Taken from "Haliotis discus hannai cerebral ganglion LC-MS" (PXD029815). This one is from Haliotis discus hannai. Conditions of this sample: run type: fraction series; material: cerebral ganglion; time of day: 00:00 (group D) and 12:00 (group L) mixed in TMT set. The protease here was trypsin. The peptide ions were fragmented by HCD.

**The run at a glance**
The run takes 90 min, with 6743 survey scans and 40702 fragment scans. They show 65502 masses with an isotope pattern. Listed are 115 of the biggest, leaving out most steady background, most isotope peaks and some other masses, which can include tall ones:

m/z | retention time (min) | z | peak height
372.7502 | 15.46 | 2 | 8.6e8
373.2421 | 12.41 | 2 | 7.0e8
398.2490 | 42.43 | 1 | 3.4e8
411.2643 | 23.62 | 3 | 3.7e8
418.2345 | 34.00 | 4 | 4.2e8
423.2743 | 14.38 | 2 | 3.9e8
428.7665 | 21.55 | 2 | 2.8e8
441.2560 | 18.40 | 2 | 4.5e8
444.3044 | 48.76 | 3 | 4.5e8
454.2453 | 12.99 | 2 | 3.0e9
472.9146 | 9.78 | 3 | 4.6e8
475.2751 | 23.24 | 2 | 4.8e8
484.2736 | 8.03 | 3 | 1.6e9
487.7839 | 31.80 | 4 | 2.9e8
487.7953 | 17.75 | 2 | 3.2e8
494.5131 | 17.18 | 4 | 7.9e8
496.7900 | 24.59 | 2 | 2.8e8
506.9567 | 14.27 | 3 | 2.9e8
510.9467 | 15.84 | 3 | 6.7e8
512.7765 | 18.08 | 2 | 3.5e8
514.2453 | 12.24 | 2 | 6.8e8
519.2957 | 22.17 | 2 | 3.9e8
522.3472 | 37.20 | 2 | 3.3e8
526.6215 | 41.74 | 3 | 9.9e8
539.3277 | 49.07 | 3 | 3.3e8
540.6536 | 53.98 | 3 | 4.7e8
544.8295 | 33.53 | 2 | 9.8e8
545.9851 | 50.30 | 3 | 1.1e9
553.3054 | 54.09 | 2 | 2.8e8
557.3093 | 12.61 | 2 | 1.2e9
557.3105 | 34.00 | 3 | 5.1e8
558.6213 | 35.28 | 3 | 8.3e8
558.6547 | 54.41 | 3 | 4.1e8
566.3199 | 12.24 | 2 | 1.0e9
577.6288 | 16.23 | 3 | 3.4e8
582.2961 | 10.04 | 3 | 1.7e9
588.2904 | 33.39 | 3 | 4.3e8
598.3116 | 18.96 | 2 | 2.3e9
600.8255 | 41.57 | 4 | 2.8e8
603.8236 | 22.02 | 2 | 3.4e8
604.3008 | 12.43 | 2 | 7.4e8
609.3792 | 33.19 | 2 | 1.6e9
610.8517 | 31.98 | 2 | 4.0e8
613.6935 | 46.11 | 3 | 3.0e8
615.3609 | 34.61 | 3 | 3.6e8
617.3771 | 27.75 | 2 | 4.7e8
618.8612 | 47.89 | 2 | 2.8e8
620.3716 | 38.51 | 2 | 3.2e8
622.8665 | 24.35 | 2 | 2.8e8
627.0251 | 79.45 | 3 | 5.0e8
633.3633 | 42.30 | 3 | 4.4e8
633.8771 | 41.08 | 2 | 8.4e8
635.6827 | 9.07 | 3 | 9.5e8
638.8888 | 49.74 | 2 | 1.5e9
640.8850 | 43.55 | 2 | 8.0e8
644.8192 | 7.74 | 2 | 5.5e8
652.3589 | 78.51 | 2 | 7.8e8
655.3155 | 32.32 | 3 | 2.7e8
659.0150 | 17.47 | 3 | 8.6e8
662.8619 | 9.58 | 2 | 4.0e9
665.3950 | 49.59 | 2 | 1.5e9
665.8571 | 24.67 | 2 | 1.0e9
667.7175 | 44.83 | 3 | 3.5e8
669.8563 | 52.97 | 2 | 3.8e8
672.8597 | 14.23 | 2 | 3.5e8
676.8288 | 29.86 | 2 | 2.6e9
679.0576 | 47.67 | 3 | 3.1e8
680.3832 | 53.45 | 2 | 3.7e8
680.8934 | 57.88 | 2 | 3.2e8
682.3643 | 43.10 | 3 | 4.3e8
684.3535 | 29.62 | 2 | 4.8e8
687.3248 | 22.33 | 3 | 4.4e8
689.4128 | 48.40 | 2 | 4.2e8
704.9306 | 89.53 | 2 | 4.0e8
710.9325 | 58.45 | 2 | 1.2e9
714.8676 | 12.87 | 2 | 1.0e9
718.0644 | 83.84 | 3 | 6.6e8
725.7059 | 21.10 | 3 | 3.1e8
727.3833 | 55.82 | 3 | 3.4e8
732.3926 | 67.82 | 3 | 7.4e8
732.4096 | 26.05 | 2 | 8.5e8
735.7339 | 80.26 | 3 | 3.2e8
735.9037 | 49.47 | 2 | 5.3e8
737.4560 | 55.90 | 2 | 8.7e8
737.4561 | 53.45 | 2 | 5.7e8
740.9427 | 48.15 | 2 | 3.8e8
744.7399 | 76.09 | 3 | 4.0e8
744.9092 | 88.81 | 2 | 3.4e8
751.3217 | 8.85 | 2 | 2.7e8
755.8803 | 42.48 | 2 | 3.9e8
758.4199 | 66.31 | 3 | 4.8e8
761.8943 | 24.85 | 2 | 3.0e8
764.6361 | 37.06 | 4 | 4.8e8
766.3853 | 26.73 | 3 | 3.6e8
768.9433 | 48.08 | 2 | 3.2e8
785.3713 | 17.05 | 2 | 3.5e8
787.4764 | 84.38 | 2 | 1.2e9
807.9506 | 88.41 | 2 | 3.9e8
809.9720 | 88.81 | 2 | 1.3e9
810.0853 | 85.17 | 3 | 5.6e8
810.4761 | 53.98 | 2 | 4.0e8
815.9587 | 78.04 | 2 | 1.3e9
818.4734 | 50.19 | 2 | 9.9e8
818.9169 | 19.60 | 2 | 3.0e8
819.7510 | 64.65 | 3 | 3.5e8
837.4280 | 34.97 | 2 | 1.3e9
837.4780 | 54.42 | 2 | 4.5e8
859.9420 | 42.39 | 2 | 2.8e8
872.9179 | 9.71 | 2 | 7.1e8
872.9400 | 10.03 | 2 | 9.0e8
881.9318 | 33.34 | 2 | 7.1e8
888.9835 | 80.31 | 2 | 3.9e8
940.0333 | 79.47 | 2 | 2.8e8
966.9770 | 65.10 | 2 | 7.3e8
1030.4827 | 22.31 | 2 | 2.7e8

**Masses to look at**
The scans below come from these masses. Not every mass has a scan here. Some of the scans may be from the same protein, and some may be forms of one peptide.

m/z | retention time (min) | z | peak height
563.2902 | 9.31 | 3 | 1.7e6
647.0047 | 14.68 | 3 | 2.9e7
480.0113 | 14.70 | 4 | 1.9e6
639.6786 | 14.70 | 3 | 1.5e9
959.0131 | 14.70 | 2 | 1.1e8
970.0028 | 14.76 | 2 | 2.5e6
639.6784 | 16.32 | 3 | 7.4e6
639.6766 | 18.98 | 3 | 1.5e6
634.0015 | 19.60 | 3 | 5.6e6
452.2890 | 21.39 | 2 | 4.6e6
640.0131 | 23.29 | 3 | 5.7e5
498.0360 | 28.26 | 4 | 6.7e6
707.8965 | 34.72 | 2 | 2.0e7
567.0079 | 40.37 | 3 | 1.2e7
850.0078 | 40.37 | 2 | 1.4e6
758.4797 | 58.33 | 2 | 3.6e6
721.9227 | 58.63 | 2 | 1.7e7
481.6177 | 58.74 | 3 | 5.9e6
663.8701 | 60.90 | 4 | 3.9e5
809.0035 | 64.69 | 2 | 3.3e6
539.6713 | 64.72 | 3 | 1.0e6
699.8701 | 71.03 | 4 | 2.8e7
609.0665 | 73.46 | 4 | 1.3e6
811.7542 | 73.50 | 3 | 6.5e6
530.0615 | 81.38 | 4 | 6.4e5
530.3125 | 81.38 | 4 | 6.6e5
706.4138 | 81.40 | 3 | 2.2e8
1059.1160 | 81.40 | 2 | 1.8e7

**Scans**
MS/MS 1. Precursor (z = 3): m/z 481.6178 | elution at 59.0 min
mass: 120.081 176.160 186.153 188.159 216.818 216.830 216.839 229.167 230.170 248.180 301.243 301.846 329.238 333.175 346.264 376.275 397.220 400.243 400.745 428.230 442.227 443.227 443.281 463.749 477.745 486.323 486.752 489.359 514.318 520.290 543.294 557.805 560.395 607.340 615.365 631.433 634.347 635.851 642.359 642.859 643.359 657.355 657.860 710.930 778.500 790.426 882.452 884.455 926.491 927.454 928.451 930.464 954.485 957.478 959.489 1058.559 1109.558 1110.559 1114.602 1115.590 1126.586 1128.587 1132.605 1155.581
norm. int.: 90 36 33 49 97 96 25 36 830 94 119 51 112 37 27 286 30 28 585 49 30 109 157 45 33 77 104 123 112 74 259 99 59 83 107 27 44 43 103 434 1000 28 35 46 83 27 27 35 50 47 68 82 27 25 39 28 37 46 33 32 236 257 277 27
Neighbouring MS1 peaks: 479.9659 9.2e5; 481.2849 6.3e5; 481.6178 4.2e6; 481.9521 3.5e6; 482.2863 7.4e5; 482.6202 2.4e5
Sequences that fit:
- (+229.16)-VNAEFAALK(+229.16), carrying a sodium ion in place of a proton (+21.982 Da) at an undetermined site (0.90)
From: Paramyosin (A0A286QYA2, Haliotis discus)
Fragment assignments: F immonium 120.081 | tag ion 230.170 | a1 301.243 | b1 329.238 | y1 376.275 | b2 443.281 | a3 486.323 | y2 489.359 | b3 514.318 | y8^2 557.805 | y3 560.395 | y4 631.433 | y5 778.500 | a7 926.491 | b7 954.485 | y8 1114.602

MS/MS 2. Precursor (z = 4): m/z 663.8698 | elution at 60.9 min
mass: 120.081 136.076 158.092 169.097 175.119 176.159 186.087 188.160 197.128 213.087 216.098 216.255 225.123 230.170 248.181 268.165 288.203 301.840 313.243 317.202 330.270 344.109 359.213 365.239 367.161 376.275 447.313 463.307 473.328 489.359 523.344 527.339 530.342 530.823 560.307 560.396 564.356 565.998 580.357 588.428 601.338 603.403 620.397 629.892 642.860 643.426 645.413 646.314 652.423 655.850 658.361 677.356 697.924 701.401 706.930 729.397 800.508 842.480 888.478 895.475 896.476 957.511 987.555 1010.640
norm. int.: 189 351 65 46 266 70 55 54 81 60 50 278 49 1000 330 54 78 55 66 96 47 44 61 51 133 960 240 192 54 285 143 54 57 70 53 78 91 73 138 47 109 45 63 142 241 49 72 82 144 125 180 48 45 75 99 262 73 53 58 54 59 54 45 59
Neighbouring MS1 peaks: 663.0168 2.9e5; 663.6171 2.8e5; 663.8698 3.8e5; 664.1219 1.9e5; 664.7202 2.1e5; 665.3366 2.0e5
Sequences that fit:
- (+229.16)-ELEGALDNAN(+0.98)K(+229.16)ANAEYLK(+229.16) selected as M+1 (0.55)
- (+229.16)-ELEGALDN(+0.98)ANK(+229.16)ANAEYLK(+229.16) selected as M+1 (0.25)
- (+229.16)-ELEGALDNANK(+229.16)AN(+0.98)AEYLK(+229.16) selected as M+1 (0.05)
- (+229.16)-ELEGALDNANK(+229.16)ANAEYLK(+229.16) selected as M+2 (0.05)
From: Paramyosin (A0A286QYA2, Haliotis discus)
Fragment assignments for the first candidate: Y immonium 136.076 | tag ion 230.170 | b1 359.213 | y1 376.275 | y2 489.359 | b3 601.338 | y3 652.423 | b4 658.361 | y8^2 697.924 | a5 701.401 | b5 729.397 | b6 842.480 | b7 957.511

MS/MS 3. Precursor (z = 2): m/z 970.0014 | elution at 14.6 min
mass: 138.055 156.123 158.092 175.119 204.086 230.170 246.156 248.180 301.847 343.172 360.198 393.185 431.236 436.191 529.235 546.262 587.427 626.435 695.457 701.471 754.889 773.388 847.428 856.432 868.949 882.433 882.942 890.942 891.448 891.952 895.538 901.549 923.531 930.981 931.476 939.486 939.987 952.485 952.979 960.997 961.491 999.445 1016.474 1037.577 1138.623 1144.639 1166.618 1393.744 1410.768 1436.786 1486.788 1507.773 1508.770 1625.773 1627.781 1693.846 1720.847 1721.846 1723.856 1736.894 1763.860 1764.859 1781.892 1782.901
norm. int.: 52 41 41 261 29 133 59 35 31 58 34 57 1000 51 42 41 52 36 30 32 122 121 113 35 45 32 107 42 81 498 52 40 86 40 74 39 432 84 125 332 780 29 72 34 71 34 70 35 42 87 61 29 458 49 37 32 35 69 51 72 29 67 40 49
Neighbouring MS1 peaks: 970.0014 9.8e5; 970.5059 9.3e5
Sequences that fit:
- (+229.16)-K(+229.16)NAENELNDANAR plus a sodium ion in place of a proton (+21.982 Da), site not determined (0.90)
From: Paramyosin (A0A286QYA2, Haliotis discus)
Fragment assignments: y1-NH3 158.092 | y1 175.119 | tag ion 230.170 | y2 246.156 | y3-NH3 343.172 | y3 360.198 | y4 431.236 | y5-NH3 529.235 | y5 546.262 | b1 587.427 | b2 701.471 | b9^2 754.889 | y7 773.388 | b11^2 847.428 | b12^2 882.942 | a4 895.538 | b4 923.531 | p-H2O^2 960.997 | p-NH3^2 961.491 | y9-NH3 999.445 | y9 1016.474 | b5 1037.577 | a6 1138.623 | b6 1166.618 | b8 1393.744 | b9 1508.770 | b11 1693.846

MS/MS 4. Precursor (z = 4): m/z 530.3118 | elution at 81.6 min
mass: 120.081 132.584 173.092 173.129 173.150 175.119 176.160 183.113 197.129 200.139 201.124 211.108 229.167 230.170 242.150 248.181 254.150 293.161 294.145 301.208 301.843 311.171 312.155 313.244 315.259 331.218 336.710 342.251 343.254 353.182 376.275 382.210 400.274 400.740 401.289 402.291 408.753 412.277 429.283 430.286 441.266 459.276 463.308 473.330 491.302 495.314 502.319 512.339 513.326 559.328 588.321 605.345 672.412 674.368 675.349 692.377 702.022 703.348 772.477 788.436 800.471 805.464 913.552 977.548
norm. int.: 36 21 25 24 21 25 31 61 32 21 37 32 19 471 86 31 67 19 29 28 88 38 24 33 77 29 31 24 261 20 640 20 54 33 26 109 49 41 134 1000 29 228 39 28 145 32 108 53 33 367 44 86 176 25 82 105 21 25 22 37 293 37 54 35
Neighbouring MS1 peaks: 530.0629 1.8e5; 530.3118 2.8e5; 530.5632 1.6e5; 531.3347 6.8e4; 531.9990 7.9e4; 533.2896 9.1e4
Sequences that fit:
- (+229.16)-LSELQIQVTALSNDK(+229.16) selected as M+1 (0.99)
From: Paramyosin (A0A286QYA2, Haliotis discus)
Fragment assignments: TA internal 173.092 | VT-CO internal 173.129 | VT-H2O internal 183.113 | VT internal 201.124 | tag ion 230.170 | LQ internal 242.150 | a1 315.259 | b1 343.254 | y1 376.275 | a2 402.291 | b2-H2O 412.277 | b2 430.286 | y2 491.302 | b3 559.328 | y3-NH3 588.321 | y3 605.345 | b4 672.412 | y4-H2O 674.368 | y4-NH3 675.349 | y4 692.377 | a5 772.477 | y5-NH3 788.436 | b5 800.471 | y5 805.464 | b6 913.552 | y7 977.548

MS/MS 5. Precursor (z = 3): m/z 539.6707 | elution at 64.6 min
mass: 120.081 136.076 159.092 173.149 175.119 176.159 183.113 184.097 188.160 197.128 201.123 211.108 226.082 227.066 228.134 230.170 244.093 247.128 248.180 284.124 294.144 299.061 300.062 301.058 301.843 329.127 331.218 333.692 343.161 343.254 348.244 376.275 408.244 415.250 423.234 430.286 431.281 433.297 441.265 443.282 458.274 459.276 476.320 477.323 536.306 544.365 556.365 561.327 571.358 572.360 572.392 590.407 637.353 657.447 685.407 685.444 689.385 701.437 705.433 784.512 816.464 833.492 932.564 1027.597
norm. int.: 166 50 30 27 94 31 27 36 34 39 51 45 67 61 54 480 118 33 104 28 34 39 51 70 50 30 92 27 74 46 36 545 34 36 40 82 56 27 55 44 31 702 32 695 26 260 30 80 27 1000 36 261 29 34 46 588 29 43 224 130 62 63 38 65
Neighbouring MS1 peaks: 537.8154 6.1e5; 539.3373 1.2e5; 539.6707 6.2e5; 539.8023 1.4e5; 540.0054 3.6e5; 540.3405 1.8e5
Sequences that fit:
- (+229.16)-TQIIVQDLTK(+229.16) (0.99)
From: Paramyosin (A0A286QYA2, Haliotis discus)
Fragment assignments: VQ internal 228.134 | tag ion 230.170 | QD internal 244.093 | b1 331.218 | VQD internal 343.161 | y1 376.275 | y5-H2O^2 408.244 | a2 431.281 | b2-H2O 441.265 | y6-NH3^2 458.274 | b2 459.276 | y2 477.323 | a3 544.365 | y8-NH3^2 571.358 | b3 572.360 | y3-H2O 572.392 | y3 590.407 | a4 657.447 | b4 685.444 | y4 705.433 | b5 784.512 | y5-NH3 816.464 | y5 833.492 | y6 932.564 | b7 1027.597

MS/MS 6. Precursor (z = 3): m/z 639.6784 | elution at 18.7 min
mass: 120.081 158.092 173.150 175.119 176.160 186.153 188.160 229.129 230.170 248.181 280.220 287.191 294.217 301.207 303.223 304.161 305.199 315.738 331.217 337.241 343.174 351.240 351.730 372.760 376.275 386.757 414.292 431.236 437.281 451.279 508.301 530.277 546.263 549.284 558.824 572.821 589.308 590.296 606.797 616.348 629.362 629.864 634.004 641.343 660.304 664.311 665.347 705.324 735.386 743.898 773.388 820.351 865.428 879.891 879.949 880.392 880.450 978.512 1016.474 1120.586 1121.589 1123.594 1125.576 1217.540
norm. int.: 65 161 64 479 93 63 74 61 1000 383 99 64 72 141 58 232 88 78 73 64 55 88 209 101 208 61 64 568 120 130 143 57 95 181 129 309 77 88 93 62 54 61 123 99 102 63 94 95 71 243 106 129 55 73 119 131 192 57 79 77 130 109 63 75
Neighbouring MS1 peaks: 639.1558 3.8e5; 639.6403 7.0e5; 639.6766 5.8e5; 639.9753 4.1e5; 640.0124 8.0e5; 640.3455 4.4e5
Relative to scan 3, the neutral mass is about 21.97 Da lighter. The peaks in common include that scan's y1, y4, y5, y7 and y9. Moved by the same mass, divided by the ion's charge: scan 3's b9^2 to 743.898.
Sequences that fit:
- (+229.16)-K(+229.16)NAENELNDANAR (0.99)
From: Paramyosin (A0A286QYA2, Haliotis discus)
Fragment assignments: y1-NH3 158.092 | y1 175.119 | y2-NH3 229.129 | tag ion 230.170 | b1^2 294.217 | y3-NH3 343.174 | b2^2 351.240 | b3^2 386.757 | y4 431.236 | b4^2 451.279 | b5^2 508.301 | y5 546.263 | b6^2 572.821 | b7^2 629.362 | b7^2 13C 629.864 | p-NH3^3 634.004 | y6 660.304 | b9-NH3^2 735.386 | b9^2 743.898 | y7 773.388 | y9 1016.474

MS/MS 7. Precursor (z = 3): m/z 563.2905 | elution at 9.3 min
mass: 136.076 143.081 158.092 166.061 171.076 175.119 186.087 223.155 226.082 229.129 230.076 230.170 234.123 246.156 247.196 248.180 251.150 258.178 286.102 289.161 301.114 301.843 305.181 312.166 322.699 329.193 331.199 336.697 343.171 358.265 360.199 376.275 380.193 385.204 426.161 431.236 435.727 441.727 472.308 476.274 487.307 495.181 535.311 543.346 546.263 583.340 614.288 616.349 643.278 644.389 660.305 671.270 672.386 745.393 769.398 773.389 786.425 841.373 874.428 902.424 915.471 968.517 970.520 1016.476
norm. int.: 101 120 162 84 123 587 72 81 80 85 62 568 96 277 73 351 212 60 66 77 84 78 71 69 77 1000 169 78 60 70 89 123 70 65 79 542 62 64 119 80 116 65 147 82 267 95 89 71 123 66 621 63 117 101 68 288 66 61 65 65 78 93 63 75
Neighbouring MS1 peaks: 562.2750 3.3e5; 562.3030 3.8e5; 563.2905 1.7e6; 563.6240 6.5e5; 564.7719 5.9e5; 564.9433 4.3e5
Against scan 6, the neutral mass is about 229.16 Da lighter. Shared peaks include scan 6's y1, y4, y5, y6, y7 and y9. Shifted by that mass, divided by the ion's charge: scan 6's b4^2 to 336.697.
Sequences that fit:
- (+229.16)-KNAENELNDANAR (0.95)
- K(+229.16)NAENELNDANAR (0.05)
From: Paramyosin (A0A286QYA2, Haliotis discus)
Fragment assignments for the first candidate: y1-NH3 158.092 | y1 175.119 | NA internal 186.087 | y2-NH3 229.129 | ND internal 230.076 | tag ion 230.170 | y2 246.156 | NDA internal 301.114 | b4^2 336.697 | y3-NH3 343.171 | b1 358.265 | y3 360.199 | b5-NH3^2 385.204 | y4 431.236 | b2 472.308 | b3 543.346 | y5 546.263 | y6-NH3 643.278 | a4 644.389 | y6 660.305 | b4 672.386 | b5-NH3 769.398 | y7 773.389 | b5 786.425 | y8 902.424 | b6 915.471 | y9 1016.476

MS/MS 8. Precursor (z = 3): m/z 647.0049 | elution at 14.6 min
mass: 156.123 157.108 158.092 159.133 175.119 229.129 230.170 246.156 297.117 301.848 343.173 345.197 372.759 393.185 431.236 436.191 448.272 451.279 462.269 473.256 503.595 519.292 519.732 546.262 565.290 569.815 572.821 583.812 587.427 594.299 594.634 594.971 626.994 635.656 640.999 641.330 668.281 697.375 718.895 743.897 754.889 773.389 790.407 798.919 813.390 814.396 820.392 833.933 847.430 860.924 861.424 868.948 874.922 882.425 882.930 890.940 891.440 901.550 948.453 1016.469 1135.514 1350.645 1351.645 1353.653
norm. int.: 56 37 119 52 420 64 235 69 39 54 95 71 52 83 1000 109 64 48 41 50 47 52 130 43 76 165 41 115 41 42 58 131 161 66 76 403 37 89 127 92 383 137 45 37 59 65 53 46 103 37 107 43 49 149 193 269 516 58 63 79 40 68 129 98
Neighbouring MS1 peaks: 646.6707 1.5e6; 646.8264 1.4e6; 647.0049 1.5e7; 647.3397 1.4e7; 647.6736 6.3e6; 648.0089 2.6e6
Same neutral mass as scan 3, in a different charge state and at about the same time. A modification may sit on another residue here, which would move the fragments between the two sites. Recurring here: scan 3's b1, b9^2, b11^2, y1, y2, y4, y5 and y7.
Sequences that fit:
- (+229.16)-K(+229.16)NAENELNDANAR plus a sodium ion in place of a proton (+21.982 Da), site not determined (0.90)
From: Paramyosin (A0A286QYA2, Haliotis discus)
Fragment assignments: y1-H2O 157.108 | y1-NH3 158.092 | y1 175.119 | y2-NH3 229.129 | tag ion 230.170 | y2 246.156 | y3-NH3 343.173 | y4 431.236 | b4^2 451.279 | y9^2 519.732 | y5 546.262 | b6^2 583.812 | b1 587.427 | p-H2O^3 640.999 | p-NH3^3 641.330 | y12-NH3^2 668.281 | b8^2 697.375 | b9^2 754.889 | y7 773.389 | b10^2 790.407 | b11^2 847.430 | b4 901.550

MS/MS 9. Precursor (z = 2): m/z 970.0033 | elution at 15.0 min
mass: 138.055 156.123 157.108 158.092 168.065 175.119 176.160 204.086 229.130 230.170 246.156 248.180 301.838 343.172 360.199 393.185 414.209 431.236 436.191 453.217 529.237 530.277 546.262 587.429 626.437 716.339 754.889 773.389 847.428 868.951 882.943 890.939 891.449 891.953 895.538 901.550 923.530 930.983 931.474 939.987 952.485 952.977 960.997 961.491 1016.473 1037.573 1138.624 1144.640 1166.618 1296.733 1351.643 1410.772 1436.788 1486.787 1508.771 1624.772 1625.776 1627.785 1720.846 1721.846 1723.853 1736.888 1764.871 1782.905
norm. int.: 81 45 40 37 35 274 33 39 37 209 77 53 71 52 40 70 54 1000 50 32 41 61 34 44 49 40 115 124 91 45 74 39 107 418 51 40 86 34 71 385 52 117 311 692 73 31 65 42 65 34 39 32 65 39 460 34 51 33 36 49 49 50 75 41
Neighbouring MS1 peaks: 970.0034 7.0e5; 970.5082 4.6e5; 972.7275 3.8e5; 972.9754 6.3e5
Same neutral mass as scan 8, at another charge and at about the same time. A modification may sit on another residue here, which would move the fragments between the two sites. The peaks in common include scan 8's b1, b9^2, b11^2, y1, y2, y4, y5 and y7.
Sequences that fit:
- (+229.16)-K(+229.16)NAENELNDANAR with a sodium ion in place of a proton (+21.982 Da); the site is not settled (0.90)
From: Paramyosin (A0A286QYA2, Haliotis discus)
Fragment assignments: y1-H2O 157.108 | y1-NH3 158.092 | y1 175.119 | y2-NH3 229.130 | tag ion 230.170 | y2 246.156 | y3-NH3 343.172 | y3 360.199 | y4-NH3 414.209 | y4 431.236 | y5-NH3 529.237 | y5 546.262 | b1 587.429 | b9^2 754.889 | y7 773.389 | b11^2 847.428 | b12^2 882.943 | a4 895.538 | b4 923.530 | p-H2O^2 960.997 | p-NH3^2 961.491 | y9 1016.473 | b5 1037.573 | a6 1138.624 | b6 1166.618 | b9 1508.771

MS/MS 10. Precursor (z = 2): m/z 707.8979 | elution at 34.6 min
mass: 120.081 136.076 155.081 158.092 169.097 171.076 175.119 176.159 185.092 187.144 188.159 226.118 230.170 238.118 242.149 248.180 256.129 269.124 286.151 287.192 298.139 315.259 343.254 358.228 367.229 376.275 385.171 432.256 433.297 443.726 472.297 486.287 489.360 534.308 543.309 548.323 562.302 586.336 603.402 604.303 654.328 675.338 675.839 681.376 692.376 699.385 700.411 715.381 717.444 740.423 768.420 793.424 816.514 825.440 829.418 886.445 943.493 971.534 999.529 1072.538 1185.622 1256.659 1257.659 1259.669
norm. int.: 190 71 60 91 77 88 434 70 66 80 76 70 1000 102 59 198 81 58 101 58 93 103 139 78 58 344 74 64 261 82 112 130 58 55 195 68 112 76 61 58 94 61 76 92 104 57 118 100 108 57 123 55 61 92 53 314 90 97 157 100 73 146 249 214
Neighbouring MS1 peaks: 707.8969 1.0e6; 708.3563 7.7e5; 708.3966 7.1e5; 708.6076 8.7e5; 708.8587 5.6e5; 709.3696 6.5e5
Sequences that fit:
- (+229.16)-LENENGILQR (0.99)
From: Paramyosin (A0A286QYA2, Haliotis discus)
Fragment assignments: y1-NH3 158.092 | y1 175.119 | tag ion 230.170 | y2-NH3 286.151 | a1 315.259 | b1 343.254 | b2 472.297 | b3 586.336 | p-NH3^2 699.385 | y6 700.411 | b4 715.381 | b5 829.418 | b6 886.445 | y8 943.493 | a7 971.534 | b7 999.529 | y9 1072.538

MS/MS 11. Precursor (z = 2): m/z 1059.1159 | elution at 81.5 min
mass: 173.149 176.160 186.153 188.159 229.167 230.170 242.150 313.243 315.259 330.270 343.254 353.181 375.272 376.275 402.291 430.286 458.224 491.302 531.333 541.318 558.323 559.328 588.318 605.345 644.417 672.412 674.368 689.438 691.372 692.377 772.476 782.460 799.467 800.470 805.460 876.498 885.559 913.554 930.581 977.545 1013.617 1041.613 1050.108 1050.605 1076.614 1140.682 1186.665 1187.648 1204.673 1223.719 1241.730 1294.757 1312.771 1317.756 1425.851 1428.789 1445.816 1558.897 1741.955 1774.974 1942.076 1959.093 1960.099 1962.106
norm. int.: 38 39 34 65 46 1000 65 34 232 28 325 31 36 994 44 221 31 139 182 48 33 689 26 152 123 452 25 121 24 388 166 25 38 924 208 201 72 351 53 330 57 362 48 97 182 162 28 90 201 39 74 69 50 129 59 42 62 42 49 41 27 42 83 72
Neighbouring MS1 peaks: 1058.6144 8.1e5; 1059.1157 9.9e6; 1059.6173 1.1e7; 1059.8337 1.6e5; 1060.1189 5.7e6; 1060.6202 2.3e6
Sequences that fit:
- (+229.16)-LSELQIQVTALSNDK(+229.16) (0.99)
From: Paramyosin (A0A286QYA2, Haliotis discus)
Fragment assignments: tag ion 230.170 | LQ internal 242.150 | a1 315.259 | b1 343.254 | y1 376.275 | a2 402.291 | b2 430.286 | SELQ internal 458.224 | y2 491.302 | a3 531.333 | b3-H2O 541.318 | b3 559.328 | y3-NH3 588.318 | y3 605.345 | a4 644.417 | b4 672.412 | y4-H2O 674.368 | y4 692.377 | a5 772.476 | b5-H2O 782.460 | b5 800.470 | y5 805.460 | y6 876.498 | a6 885.559 | b6 913.554 | y7 977.545 | a7 1013.617 | b7 1041.613 | p-H2O^2 1050.108 | p-NH3^2 1050.605 | y8 1076.614 | b8 1140.682 | y9-H2O 1186.665 | y9-NH3 1187.648 | y9 1204.673 | b9-H2O 1223.719 | b9 1241.730 | b10-H2O 1294.757 | b10 1312.771 | y10 1317.756 | b11 1425.851 | y11-NH3 1428.789 | y11 1445.816 | y12 1558.897 | b14 1741.955 | y14 1774.974

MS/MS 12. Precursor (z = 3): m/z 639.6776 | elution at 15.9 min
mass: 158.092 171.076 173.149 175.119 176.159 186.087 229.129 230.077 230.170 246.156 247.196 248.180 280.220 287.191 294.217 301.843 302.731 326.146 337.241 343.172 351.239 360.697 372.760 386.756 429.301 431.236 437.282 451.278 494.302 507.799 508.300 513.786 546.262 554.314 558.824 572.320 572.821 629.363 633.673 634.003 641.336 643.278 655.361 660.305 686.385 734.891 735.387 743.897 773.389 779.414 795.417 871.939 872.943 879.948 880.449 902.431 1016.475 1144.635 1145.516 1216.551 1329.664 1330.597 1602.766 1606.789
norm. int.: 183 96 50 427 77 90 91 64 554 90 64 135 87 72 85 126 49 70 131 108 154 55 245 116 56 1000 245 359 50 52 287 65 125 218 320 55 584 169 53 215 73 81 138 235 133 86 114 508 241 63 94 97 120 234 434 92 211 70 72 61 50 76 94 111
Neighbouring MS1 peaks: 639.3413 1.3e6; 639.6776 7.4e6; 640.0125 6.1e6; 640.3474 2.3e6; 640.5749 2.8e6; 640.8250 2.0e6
The same precursor as scan 6, but 3 min earlier. Recurring here: that scan's b7^2, b9^2, y1, y4, y5, y6, y7 and y9.
Sequences that fit:
- (+229.16)-K(+229.16)NAENELNDANAR (0.99)
From: Paramyosin (A0A286QYA2, Haliotis discus)
Fragment assignments: y1-NH3 158.092 | y1 175.119 | NA internal 186.087 | y2-NH3 229.129 | ND internal 230.077 | tag ion 230.170 | y2 246.156 | b1^2 294.217 | y3-NH3 343.172 | b2^2 351.239 | b3^2 386.756 | y4 431.236 | b4^2 451.278 | b5^2 508.300 | y5 546.262 | b6^2 572.821 | b7^2 629.363 | p-H2O^3 633.673 | p-NH3^3 634.003 | y6-NH3 643.278 | y6 660.305 | b8^2 686.385 | b9-H2O^2 734.891 | b9-NH3^2 735.387 | b9^2 743.897 | y7 773.389 | b10^2 779.414 | y8 902.431 | y9 1016.475 | b6 1144.635 | y10 1145.516 | y11 1216.551 | y12 1330.597

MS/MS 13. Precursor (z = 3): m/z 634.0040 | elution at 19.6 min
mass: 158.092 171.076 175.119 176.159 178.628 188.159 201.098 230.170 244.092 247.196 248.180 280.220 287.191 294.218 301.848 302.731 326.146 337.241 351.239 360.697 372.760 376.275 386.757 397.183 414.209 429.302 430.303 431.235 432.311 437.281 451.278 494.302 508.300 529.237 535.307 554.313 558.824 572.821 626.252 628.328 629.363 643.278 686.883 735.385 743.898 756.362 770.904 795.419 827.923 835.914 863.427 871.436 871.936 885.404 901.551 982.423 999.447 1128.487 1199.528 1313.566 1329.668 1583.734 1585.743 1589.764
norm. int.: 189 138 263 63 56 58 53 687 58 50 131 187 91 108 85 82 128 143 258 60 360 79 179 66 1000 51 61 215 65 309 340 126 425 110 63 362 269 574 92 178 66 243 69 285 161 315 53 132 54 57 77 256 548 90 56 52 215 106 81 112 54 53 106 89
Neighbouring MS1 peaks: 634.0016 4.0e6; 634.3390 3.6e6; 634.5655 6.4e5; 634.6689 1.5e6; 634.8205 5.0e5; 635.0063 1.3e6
Relative to scan 12, the neutral mass is about 17.02 Da lighter. The peaks in common include scan 12's b2^2, b3^2, b4^2, b5^2, b6^2, b7^2, b9^2 and y1. Moved by the same mass: scan 12's y4 to 414.209, y5 to 529.237, y6 to 643.278, y7 to 756.362, y8 to 885.404.
Sequences that fit:
- (+229.16)-K(+229.16)NAENELNDAN(-17.03)AR (0.70)
- other (0.30)
From: Paramyosin (A0A286QYA2, Haliotis discus), if the peptide is right
Fragment assignments: y1-NH3 158.092 | y1 175.119 | tag ion 230.170 | EN internal 244.092 | b1^2 294.218 | y3-NH3 326.146 | b2^2 351.239 | b3^2 386.757 | y4-NH3 397.183 | y4 414.209 | b4^2 451.278 | b5^2 508.300 | y5 529.237 | b6^2 572.821 | y6-NH3 626.252 | p-NH3^3 628.328 | b7^2 629.363 | y6 643.278 | b9-NH3^2 735.385 | b9^2 743.898 | y7 756.362 | b10-NH3^2 770.904 | b11^2 827.923 | y8 885.404 | b4 901.551 | y9-NH3 982.423 | y9 999.447 | y10 1128.487 | y11 1199.528 | y12 1313.566

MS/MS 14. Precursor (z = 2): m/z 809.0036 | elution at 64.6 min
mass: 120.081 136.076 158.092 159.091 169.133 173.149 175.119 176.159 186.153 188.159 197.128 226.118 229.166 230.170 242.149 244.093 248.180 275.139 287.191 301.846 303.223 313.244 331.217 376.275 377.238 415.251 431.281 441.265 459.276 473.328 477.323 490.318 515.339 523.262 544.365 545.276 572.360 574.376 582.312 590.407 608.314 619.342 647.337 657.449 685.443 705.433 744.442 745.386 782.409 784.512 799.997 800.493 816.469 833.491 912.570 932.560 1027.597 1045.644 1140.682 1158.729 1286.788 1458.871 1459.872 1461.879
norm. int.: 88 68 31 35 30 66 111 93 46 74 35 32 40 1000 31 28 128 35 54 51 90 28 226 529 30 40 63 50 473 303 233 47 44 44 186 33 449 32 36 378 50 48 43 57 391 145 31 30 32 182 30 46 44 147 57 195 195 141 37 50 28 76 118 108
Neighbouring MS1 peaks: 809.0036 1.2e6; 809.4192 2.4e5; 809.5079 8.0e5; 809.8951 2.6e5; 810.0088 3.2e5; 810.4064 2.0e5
The same neutral mass as scan 5, in a different charge state and at about the same time. The peaks in common include that scan's b5, b7, y1, y2, y3, y4, y5 and y6.
Sequences that fit:
- (+229.16)-TQIIVQDLTK(+229.16) (0.99)
From: Paramyosin (A0A286QYA2, Haliotis discus)
Fragment assignments: tag ion 230.170 | QI internal 242.149 | QD internal 244.093 | a1 303.223 | b1 331.217 | y1 376.275 | a2 431.281 | b2-H2O 441.265 | b2 459.276 | y2 477.323 | a3 544.365 | b3 572.360 | y3 590.407 | a4 657.449 | b4 685.443 | y4 705.433 | b5 784.512 | p-H2O^2 799.997 | p-NH3^2 800.493 | y5-NH3 816.469 | y5 833.491 | b6 912.570 | y6 932.560 | b7 1027.597 | y7 1045.644 | b8 1140.682 | y8 1158.729 | y9 1286.788

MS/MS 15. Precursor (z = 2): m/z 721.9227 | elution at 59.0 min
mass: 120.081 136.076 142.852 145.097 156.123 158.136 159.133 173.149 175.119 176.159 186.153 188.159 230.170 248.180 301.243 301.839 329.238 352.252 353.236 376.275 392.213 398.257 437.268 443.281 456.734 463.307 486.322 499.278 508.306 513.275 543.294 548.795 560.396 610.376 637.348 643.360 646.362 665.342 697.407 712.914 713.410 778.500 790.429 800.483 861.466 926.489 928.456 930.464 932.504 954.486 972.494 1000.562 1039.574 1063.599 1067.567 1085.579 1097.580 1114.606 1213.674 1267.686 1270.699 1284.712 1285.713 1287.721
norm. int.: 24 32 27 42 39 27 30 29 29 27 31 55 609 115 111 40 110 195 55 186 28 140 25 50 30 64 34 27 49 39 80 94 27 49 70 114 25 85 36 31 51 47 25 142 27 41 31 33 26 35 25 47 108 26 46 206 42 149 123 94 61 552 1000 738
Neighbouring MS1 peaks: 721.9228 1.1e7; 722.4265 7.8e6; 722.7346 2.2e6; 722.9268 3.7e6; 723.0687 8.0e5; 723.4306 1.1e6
Same neutral mass as scan 1, at another charge and at about the same time. Shared peaks include that scan's b1, b2, b7, y1, y3, y5 and y8.
Sequences that fit:
- (+229.16)-VNAEFAALK(+229.16) + a sodium ion in place of a proton (+21.982 Da) (site open) (0.90)
From: Paramyosin (A0A286QYA2, Haliotis discus)
Fragment assignments: F immonium 120.081 | tag ion 230.170 | a1 301.243 | b1 329.238 | y1 376.275 | b2 443.281 | a3 486.322 | y3 560.396 | a4 637.348 | b4 665.342 | p-H2O^2 712.914 | p-NH3^2 713.410 | y5 778.500 | a7 926.489 | b7 954.486 | y7 1000.562 | a8 1039.574 | b8 1067.567 | y8-NH3 1097.580 | y8 1114.606

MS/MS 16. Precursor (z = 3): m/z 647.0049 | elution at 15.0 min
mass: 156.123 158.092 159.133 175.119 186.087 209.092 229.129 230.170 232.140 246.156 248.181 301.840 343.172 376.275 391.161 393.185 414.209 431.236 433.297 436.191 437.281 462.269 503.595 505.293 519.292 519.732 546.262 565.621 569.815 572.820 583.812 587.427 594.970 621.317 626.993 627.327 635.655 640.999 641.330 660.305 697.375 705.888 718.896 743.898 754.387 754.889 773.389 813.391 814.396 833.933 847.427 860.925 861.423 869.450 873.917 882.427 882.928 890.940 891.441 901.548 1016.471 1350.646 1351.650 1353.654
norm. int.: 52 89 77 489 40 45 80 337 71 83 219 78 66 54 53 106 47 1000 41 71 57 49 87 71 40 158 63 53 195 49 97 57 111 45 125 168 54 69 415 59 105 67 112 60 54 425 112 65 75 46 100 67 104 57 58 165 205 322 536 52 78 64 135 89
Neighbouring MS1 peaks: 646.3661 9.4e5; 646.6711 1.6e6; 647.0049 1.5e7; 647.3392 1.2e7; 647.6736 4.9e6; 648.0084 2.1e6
Same precursor as scan 8 and at about the same time. The peaks in common include that scan's b9^2, b11^2, y1, y2, y4, y5, y7 and y9^2.
Sequences that fit:
- (+229.16)-K(+229.16)NAENELNDANAR plus a sodium ion in place of a proton (+21.982 Da), site not determined (0.90)
From: Paramyosin (A0A286QYA2, Haliotis discus)
Fragment assignments: y1-NH3 158.092 | y1 175.119 | NA internal 186.087 | y2-NH3 229.129 | tag ion 230.170 | y2 246.156 | y3-NH3 343.172 | y4-NH3 414.209 | y4 431.236 | y9^2 519.732 | y5 546.262 | b6^2 583.812 | b1 587.427 | p-H2O^3 640.999 | p-NH3^3 641.330 | y6 660.305 | b8^2 697.375 | b9^2 754.889 | y7 773.389 | b11^2 847.427 | b4 901.548

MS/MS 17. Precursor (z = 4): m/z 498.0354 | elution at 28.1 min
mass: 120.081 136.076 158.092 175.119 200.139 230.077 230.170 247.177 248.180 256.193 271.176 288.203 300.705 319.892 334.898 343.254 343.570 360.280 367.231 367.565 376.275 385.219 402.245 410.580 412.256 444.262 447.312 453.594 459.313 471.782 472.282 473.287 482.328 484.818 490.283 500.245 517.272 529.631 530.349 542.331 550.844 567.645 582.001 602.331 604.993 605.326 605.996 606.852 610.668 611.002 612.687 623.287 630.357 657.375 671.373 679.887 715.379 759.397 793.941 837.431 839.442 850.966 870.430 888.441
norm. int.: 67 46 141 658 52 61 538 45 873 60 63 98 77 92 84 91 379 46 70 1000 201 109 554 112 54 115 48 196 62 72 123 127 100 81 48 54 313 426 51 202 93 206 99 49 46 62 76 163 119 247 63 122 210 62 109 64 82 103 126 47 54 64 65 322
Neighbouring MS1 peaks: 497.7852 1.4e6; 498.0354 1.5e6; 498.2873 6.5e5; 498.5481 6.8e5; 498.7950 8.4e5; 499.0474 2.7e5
Sequences that fit:
- (+229.16)-LREK(+229.16)DEEIDNIR selected as M+1 (0.99)
From: Paramyosin (A0A286QYA2, Haliotis discus)
Fragment assignments: y1-NH3 158.092 | y1 175.119 | DN internal 230.077 | tag ion 230.170 | y2-NH3 271.176 | y2 288.203 | b1 343.254 | b5^3 367.565 | y3-NH3 385.219 | y3 402.245 | b6^3 410.580 | b7^3 453.594 | b2-NH3 482.328 | b4-NH3^2 484.818 | y4-NH3 500.245 | y4 517.272 | b9^3 529.631 | b5-NH3^2 542.331 | b5^2 550.844 | b10^3 567.645 | EK(+229.16)D internal 602.331 | b6-NH3^2 606.852 | y5 630.357 | b7-NH3^2 671.373 | b7^2 679.887 | y6 759.397 | b9^2 793.941 | b10^2 850.966 | y7-H2O 870.430 | y7 888.441

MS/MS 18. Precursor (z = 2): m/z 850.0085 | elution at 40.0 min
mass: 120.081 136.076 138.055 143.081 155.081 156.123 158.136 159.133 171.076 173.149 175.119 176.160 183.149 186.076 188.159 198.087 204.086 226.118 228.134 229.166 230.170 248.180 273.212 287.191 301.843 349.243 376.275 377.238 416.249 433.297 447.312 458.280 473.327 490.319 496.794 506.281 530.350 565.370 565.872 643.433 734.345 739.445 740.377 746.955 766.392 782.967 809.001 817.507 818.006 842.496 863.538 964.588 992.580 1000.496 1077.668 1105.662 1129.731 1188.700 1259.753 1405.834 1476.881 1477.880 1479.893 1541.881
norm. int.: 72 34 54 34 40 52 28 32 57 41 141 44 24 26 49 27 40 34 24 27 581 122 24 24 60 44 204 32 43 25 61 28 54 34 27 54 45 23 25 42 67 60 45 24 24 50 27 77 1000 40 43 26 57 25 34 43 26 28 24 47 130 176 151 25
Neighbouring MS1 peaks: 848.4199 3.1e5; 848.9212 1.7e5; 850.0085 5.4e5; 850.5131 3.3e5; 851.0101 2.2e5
Sequences that fit:
- (+229.16)-FEK(+229.16)ELM(+15.99)AK(+229.16) (0.90)
From: Paramyosin (A0A286QYA2, Haliotis discus)
Fragment assignments: F immonium 120.081 | tag ion 230.170 | a1 349.243 | y1 376.275 | b1 377.238 | y2 447.312 | b4^2 496.794 | b2 506.281 | y3-CH4SO 530.350 | y4-CH4SO 643.433 | p-CH4SO^2 818.006 | b3 863.538 | a4 964.588 | b4 992.580 | a5 1077.668 | b5 1105.662 | y6-CH4SO 1129.731 | b6-CH4SO 1188.700

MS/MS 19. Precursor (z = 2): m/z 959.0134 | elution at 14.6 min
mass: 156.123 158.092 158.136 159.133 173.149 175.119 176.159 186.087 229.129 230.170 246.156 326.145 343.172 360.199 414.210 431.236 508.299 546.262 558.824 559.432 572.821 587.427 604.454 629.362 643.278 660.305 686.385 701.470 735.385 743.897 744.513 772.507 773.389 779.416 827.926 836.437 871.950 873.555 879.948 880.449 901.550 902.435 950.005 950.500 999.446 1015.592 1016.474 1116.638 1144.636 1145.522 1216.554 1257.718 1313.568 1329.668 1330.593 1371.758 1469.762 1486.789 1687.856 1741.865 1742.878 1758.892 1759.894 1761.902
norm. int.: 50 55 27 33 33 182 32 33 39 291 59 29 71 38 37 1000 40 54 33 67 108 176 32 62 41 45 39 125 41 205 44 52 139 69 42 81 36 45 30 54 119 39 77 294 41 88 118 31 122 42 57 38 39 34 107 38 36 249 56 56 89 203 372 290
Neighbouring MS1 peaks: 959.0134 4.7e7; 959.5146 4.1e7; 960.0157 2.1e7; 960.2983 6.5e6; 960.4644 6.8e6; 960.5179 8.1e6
Same neutral mass as scan 6, in a different charge state, but 4 min earlier. Shared peaks include scan 6's b7^2, b9^2, y1, y4, y5, y6, y7 and y9.
Sequences that fit:
- (+229.16)-K(+229.16)NAENELNDANAR (0.99)
From: Paramyosin (A0A286QYA2, Haliotis discus)
Fragment assignments: y1-NH3 158.092 | y1 175.119 | NA internal 186.087 | y2-NH3 229.129 | tag ion 230.170 | y2 246.156 | y3-NH3 343.172 | y3 360.199 | y4-NH3 414.210 | y4 431.236 | y5 546.262 | a1 559.432 | b6^2 572.821 | b1 587.427 | b7^2 629.362 | y6-NH3 643.278 | y6 660.305 | b8^2 686.385 | b2 701.470 | b9-NH3^2 735.385 | b9^2 743.897 | a3 744.513 | b3 772.507 | y7 773.389 | b10^2 779.416 | b11-NH3^2 827.926 | b11^2 836.437 | b12^2 871.950 | a4 873.555 | b4 901.550 | y8 902.435 | p-H2O^2 950.005 | p-NH3^2 950.500 | y9-NH3 999.446 | b5 1015.592 | y9 1016.474 | a6 1116.638 | b6 1144.636 | y10 1145.522 | y11 1216.554 | b7 1257.718 | y12-NH3 1313.568 | y12 1330.593 | b8 1371.758 | b9-NH3 1469.762 | b9 1486.789

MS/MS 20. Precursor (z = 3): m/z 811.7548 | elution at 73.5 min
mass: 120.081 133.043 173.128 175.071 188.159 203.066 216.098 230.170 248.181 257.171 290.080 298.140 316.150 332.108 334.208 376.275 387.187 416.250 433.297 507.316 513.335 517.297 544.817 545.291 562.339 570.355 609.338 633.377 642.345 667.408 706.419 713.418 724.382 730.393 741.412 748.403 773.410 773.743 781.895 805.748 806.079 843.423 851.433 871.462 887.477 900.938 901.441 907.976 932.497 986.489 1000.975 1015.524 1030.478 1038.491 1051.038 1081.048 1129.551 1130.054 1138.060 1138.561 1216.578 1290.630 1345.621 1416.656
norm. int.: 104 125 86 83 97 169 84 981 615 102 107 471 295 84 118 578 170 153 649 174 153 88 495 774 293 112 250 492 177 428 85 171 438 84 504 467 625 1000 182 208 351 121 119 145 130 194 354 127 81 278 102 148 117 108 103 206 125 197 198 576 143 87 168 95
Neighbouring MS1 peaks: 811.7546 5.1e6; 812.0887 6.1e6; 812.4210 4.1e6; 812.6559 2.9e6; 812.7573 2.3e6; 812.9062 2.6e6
Sequences that fit:
- DSLASQLRDTEEALRDAEGK(+229.16) (0.99)
From: Paramyosin (A0A286QYA2, Haliotis discus)
Fragment assignments: a2 175.071 | b2 203.066 | SQ internal 216.098 | tag ion 230.170 | b3-H2O 298.140 | b3 316.150 | y1 376.275 | b4 387.187 | y2 433.297 | y8^2 544.817 | y3 562.339 | y9^2 609.338 | y4 633.377 | y11^2 724.382 | y5-H2O 730.393 | y5 748.403 | y19^3 773.410 | y19^3 13C 773.743 | y12^2 781.895 | p-H2O^3 805.748 | p-NH3^3 806.079 | b15^2 843.423 | y13-NH3^2 851.433 | b8 871.462 | y6-NH3 887.477 | b16^2 900.938 | b16^2 13C 901.441 | y14-NH3^2 907.976 | b9 986.489 | b18^2 1000.975 | y16-NH3^2 1015.524 | y17-NH3^2 1051.038 | b11 1216.578 | b12 1345.621 | b13 1416.656

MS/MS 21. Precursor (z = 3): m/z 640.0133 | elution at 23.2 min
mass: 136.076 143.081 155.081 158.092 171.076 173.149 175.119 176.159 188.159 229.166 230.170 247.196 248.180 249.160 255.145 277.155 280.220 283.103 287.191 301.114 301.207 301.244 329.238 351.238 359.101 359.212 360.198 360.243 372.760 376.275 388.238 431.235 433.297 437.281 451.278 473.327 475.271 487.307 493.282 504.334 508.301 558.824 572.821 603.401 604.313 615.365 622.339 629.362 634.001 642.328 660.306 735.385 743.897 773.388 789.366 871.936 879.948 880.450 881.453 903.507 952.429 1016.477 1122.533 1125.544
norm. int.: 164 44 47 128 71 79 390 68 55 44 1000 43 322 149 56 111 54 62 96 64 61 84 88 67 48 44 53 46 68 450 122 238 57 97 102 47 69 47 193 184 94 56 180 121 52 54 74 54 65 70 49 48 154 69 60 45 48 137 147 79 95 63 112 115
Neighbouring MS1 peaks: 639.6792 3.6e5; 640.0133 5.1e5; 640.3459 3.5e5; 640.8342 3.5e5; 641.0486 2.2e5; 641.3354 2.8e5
Sequences that fit:
- (+229.16)-K(+229.16)NAENELNDANAR selected as M+1 (0.99)
From: Paramyosin (A0A286QYA2, Haliotis discus)
Fragment assignments: y1-NH3 158.092 | y1 175.119 | tag ion 230.170 | NDA internal 301.114 | b2^2 351.238 | y3 360.198 | y4 431.235 | b4^2 451.278 | b5^2 508.301 | b6^2 572.821 | b7^2 629.362 | p-NH3^3 634.001 | y6 660.306 | b9-NH3^2 735.385 | b9^2 743.897 | y7 773.388 | y9 1016.477

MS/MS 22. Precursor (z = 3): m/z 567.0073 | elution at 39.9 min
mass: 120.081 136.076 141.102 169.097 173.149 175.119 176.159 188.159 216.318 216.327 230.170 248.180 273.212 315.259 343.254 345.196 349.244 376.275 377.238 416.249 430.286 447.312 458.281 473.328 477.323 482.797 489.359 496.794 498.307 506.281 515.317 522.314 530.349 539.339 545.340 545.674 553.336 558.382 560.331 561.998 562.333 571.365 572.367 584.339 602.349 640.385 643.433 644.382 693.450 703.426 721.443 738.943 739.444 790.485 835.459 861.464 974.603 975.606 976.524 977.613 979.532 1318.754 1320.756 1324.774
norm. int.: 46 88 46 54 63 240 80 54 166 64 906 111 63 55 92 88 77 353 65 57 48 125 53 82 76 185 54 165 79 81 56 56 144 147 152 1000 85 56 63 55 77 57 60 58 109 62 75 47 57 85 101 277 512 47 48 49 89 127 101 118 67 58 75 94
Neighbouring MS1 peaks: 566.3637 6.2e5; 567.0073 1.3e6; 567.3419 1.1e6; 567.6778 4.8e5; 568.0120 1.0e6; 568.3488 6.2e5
The same neutral mass as scan 18, in a different charge state and at about the same time. Shared peaks include that scan's b1, b2, b4^2, y1 and y2.
Sequences that fit:
- (+229.16)-FEK(+229.16)ELM(+15.99)AK(+229.16) (0.90)
From: Paramyosin (A0A286QYA2, Haliotis discus)
Fragment assignments: F immonium 120.081 | tag ion 230.170 | a1 349.244 | y1 376.275 | b1 377.238 | y2-NH3 430.286 | y2 447.312 | b4^2 496.794 | b2 506.281 | y3-CH4SO 530.349 | p-CH4SO^3 545.674 | b5^2 553.336 | y4-CH4SO 643.433

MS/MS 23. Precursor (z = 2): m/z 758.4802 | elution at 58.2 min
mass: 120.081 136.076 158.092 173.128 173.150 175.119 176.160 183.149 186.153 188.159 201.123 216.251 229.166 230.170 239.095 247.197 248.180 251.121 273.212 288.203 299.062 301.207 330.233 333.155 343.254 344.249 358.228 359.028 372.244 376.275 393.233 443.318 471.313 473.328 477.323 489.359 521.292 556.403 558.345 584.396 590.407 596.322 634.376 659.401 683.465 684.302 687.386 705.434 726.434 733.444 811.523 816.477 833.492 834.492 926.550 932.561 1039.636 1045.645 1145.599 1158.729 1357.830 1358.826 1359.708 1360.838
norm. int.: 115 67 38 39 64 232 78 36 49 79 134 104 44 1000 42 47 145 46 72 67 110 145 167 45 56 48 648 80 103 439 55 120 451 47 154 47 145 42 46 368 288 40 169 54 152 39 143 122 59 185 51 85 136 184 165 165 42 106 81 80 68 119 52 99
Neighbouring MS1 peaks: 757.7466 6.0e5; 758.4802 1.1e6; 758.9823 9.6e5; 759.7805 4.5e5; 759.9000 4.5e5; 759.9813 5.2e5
Against scan 5, this peptide measures about 101.04 Da lighter. Recurring here: that scan's y1, y2, y3, y4, y5 and y6. Moved by the same mass: scan 5's b2 to 358.228 (b1 here), b3 to 471.313 (b2 here), b4 to 584.396 (b3 here), b5 to 683.465 (b4 here), b7 to 926.550 (b6 here).
Sequences that fit:
- (+229.16)-QIIVQDLTK(+229.16) (0.99)
From: Paramyosin (A0A286QYA2, Haliotis discus)
Fragment assignments: tag ion 230.170 | a1 330.233 | b1 358.228 | y1 376.275 | a2 443.318 | b2 471.313 | y2 477.323 | a3 556.403 | b3 584.396 | y3 590.407 | b4 683.465 | y4 705.434 | b5 811.523 | y5 833.492 | b6 926.550 | y6 932.561 | b7 1039.636 | y7 1045.645 | y8 1158.729

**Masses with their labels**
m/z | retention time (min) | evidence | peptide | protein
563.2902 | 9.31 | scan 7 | (+229.16)-KNAENELNDANAR (site uncertain) | Paramyosin (A0A286QYA2)
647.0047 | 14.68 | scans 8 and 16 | (+229.16)-K(+229.16)NAENELNDANAR, carrying a sodium ion in place of a proton (+21.982 Da) at an undetermined site | Paramyosin (A0A286QYA2)
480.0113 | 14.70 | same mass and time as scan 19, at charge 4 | (+229.16)-K(+229.16)NAENELNDANAR | Paramyosin (A0A286QYA2)
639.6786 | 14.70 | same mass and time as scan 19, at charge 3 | (+229.16)-K(+229.16)NAENELNDANAR | Paramyosin (A0A286QYA2)
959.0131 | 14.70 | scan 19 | (+229.16)-K(+229.16)NAENELNDANAR | Paramyosin (A0A286QYA2)
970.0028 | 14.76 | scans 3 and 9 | (+229.16)-K(+229.16)NAENELNDANAR plus a sodium ion in place of a proton (+21.982 Da), site not determined | Paramyosin (A0A286QYA2)
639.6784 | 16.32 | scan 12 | (+229.16)-K(+229.16)NAENELNDANAR | Paramyosin (A0A286QYA2)
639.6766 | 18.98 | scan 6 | (+229.16)-K(+229.16)NAENELNDANAR | Paramyosin (A0A286QYA2)
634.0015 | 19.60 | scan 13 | (+229.16)-K(+229.16)NAENELNDAN(-17.03)AR (uncertain) | Paramyosin (A0A286QYA2), if the peptide is right
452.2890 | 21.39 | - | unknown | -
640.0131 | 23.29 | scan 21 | (+229.16)-K(+229.16)NAENELNDANAR selected as M+1 | Paramyosin (A0A286QYA2)
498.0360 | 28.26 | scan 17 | (+229.16)-LREK(+229.16)DEEIDNIR selected as M+1 | Paramyosin (A0A286QYA2)
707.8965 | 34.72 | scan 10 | (+229.16)-LENENGILQR | Paramyosin (A0A286QYA2)
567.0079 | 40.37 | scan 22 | (+229.16)-FEK(+229.16)ELM(+15.99)AK(+229.16) | Paramyosin (A0A286QYA2)
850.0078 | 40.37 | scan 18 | (+229.16)-FEK(+229.16)ELM(+15.99)AK(+229.16) | Paramyosin (A0A286QYA2)
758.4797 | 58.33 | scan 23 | (+229.16)-QIIVQDLTK(+229.16) | Paramyosin (A0A286QYA2)
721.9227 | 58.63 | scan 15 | (+229.16)-VNAEFAALK(+229.16) with a sodium ion in place of a proton (+21.982 Da) (unlocalised) | Paramyosin (A0A286QYA2)
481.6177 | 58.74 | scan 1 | (+229.16)-VNAEFAALK(+229.16), carrying a sodium ion in place of a proton (+21.982 Da) at an undetermined site | Paramyosin (A0A286QYA2)
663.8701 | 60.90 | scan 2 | (+229.16)-ELEGALDNAN(+0.98)K(+229.16)ANAEYLK(+229.16) selected as M+1 (uncertain) | Paramyosin (A0A286QYA2)
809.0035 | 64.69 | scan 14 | (+229.16)-TQIIVQDLTK(+229.16) | Paramyosin (A0A286QYA2)
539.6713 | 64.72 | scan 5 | (+229.16)-TQIIVQDLTK(+229.16) | Paramyosin (A0A286QYA2)
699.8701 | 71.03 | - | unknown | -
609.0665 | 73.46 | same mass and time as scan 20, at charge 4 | DSLASQLRDTEEALRDAEGK(+229.16) | Paramyosin (A0A286QYA2)
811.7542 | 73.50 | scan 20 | DSLASQLRDTEEALRDAEGK(+229.16) | Paramyosin (A0A286QYA2)
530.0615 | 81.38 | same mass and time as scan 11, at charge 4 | (+229.16)-LSELQIQVTALSNDK(+229.16) | Paramyosin (A0A286QYA2)
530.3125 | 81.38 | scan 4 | (+229.16)-LSELQIQVTALSNDK(+229.16) selected as M+1 | Paramyosin (A0A286QYA2)
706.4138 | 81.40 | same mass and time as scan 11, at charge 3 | (+229.16)-LSELQIQVTALSNDK(+229.16) | Paramyosin (A0A286QYA2)
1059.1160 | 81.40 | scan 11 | (+229.16)-LSELQIQVTALSNDK(+229.16) | Paramyosin (A0A286QYA2)

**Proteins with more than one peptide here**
- Scans 1, 2, 3, 4, 5, 6, 7, 8, 9, 10, 11, 12, 14, 15, 16, 17, 18, 19, 20, 21, 22 and 23: 10 peptides of Paramyosin (A0A286QYA2, Haliotis discus). These scans cover residues 286-294, 297-304, 357-366, 371-380, 460-479, 498-509, 547-564 and 623-650 of its 860 residues. Scan 13 may belong here too.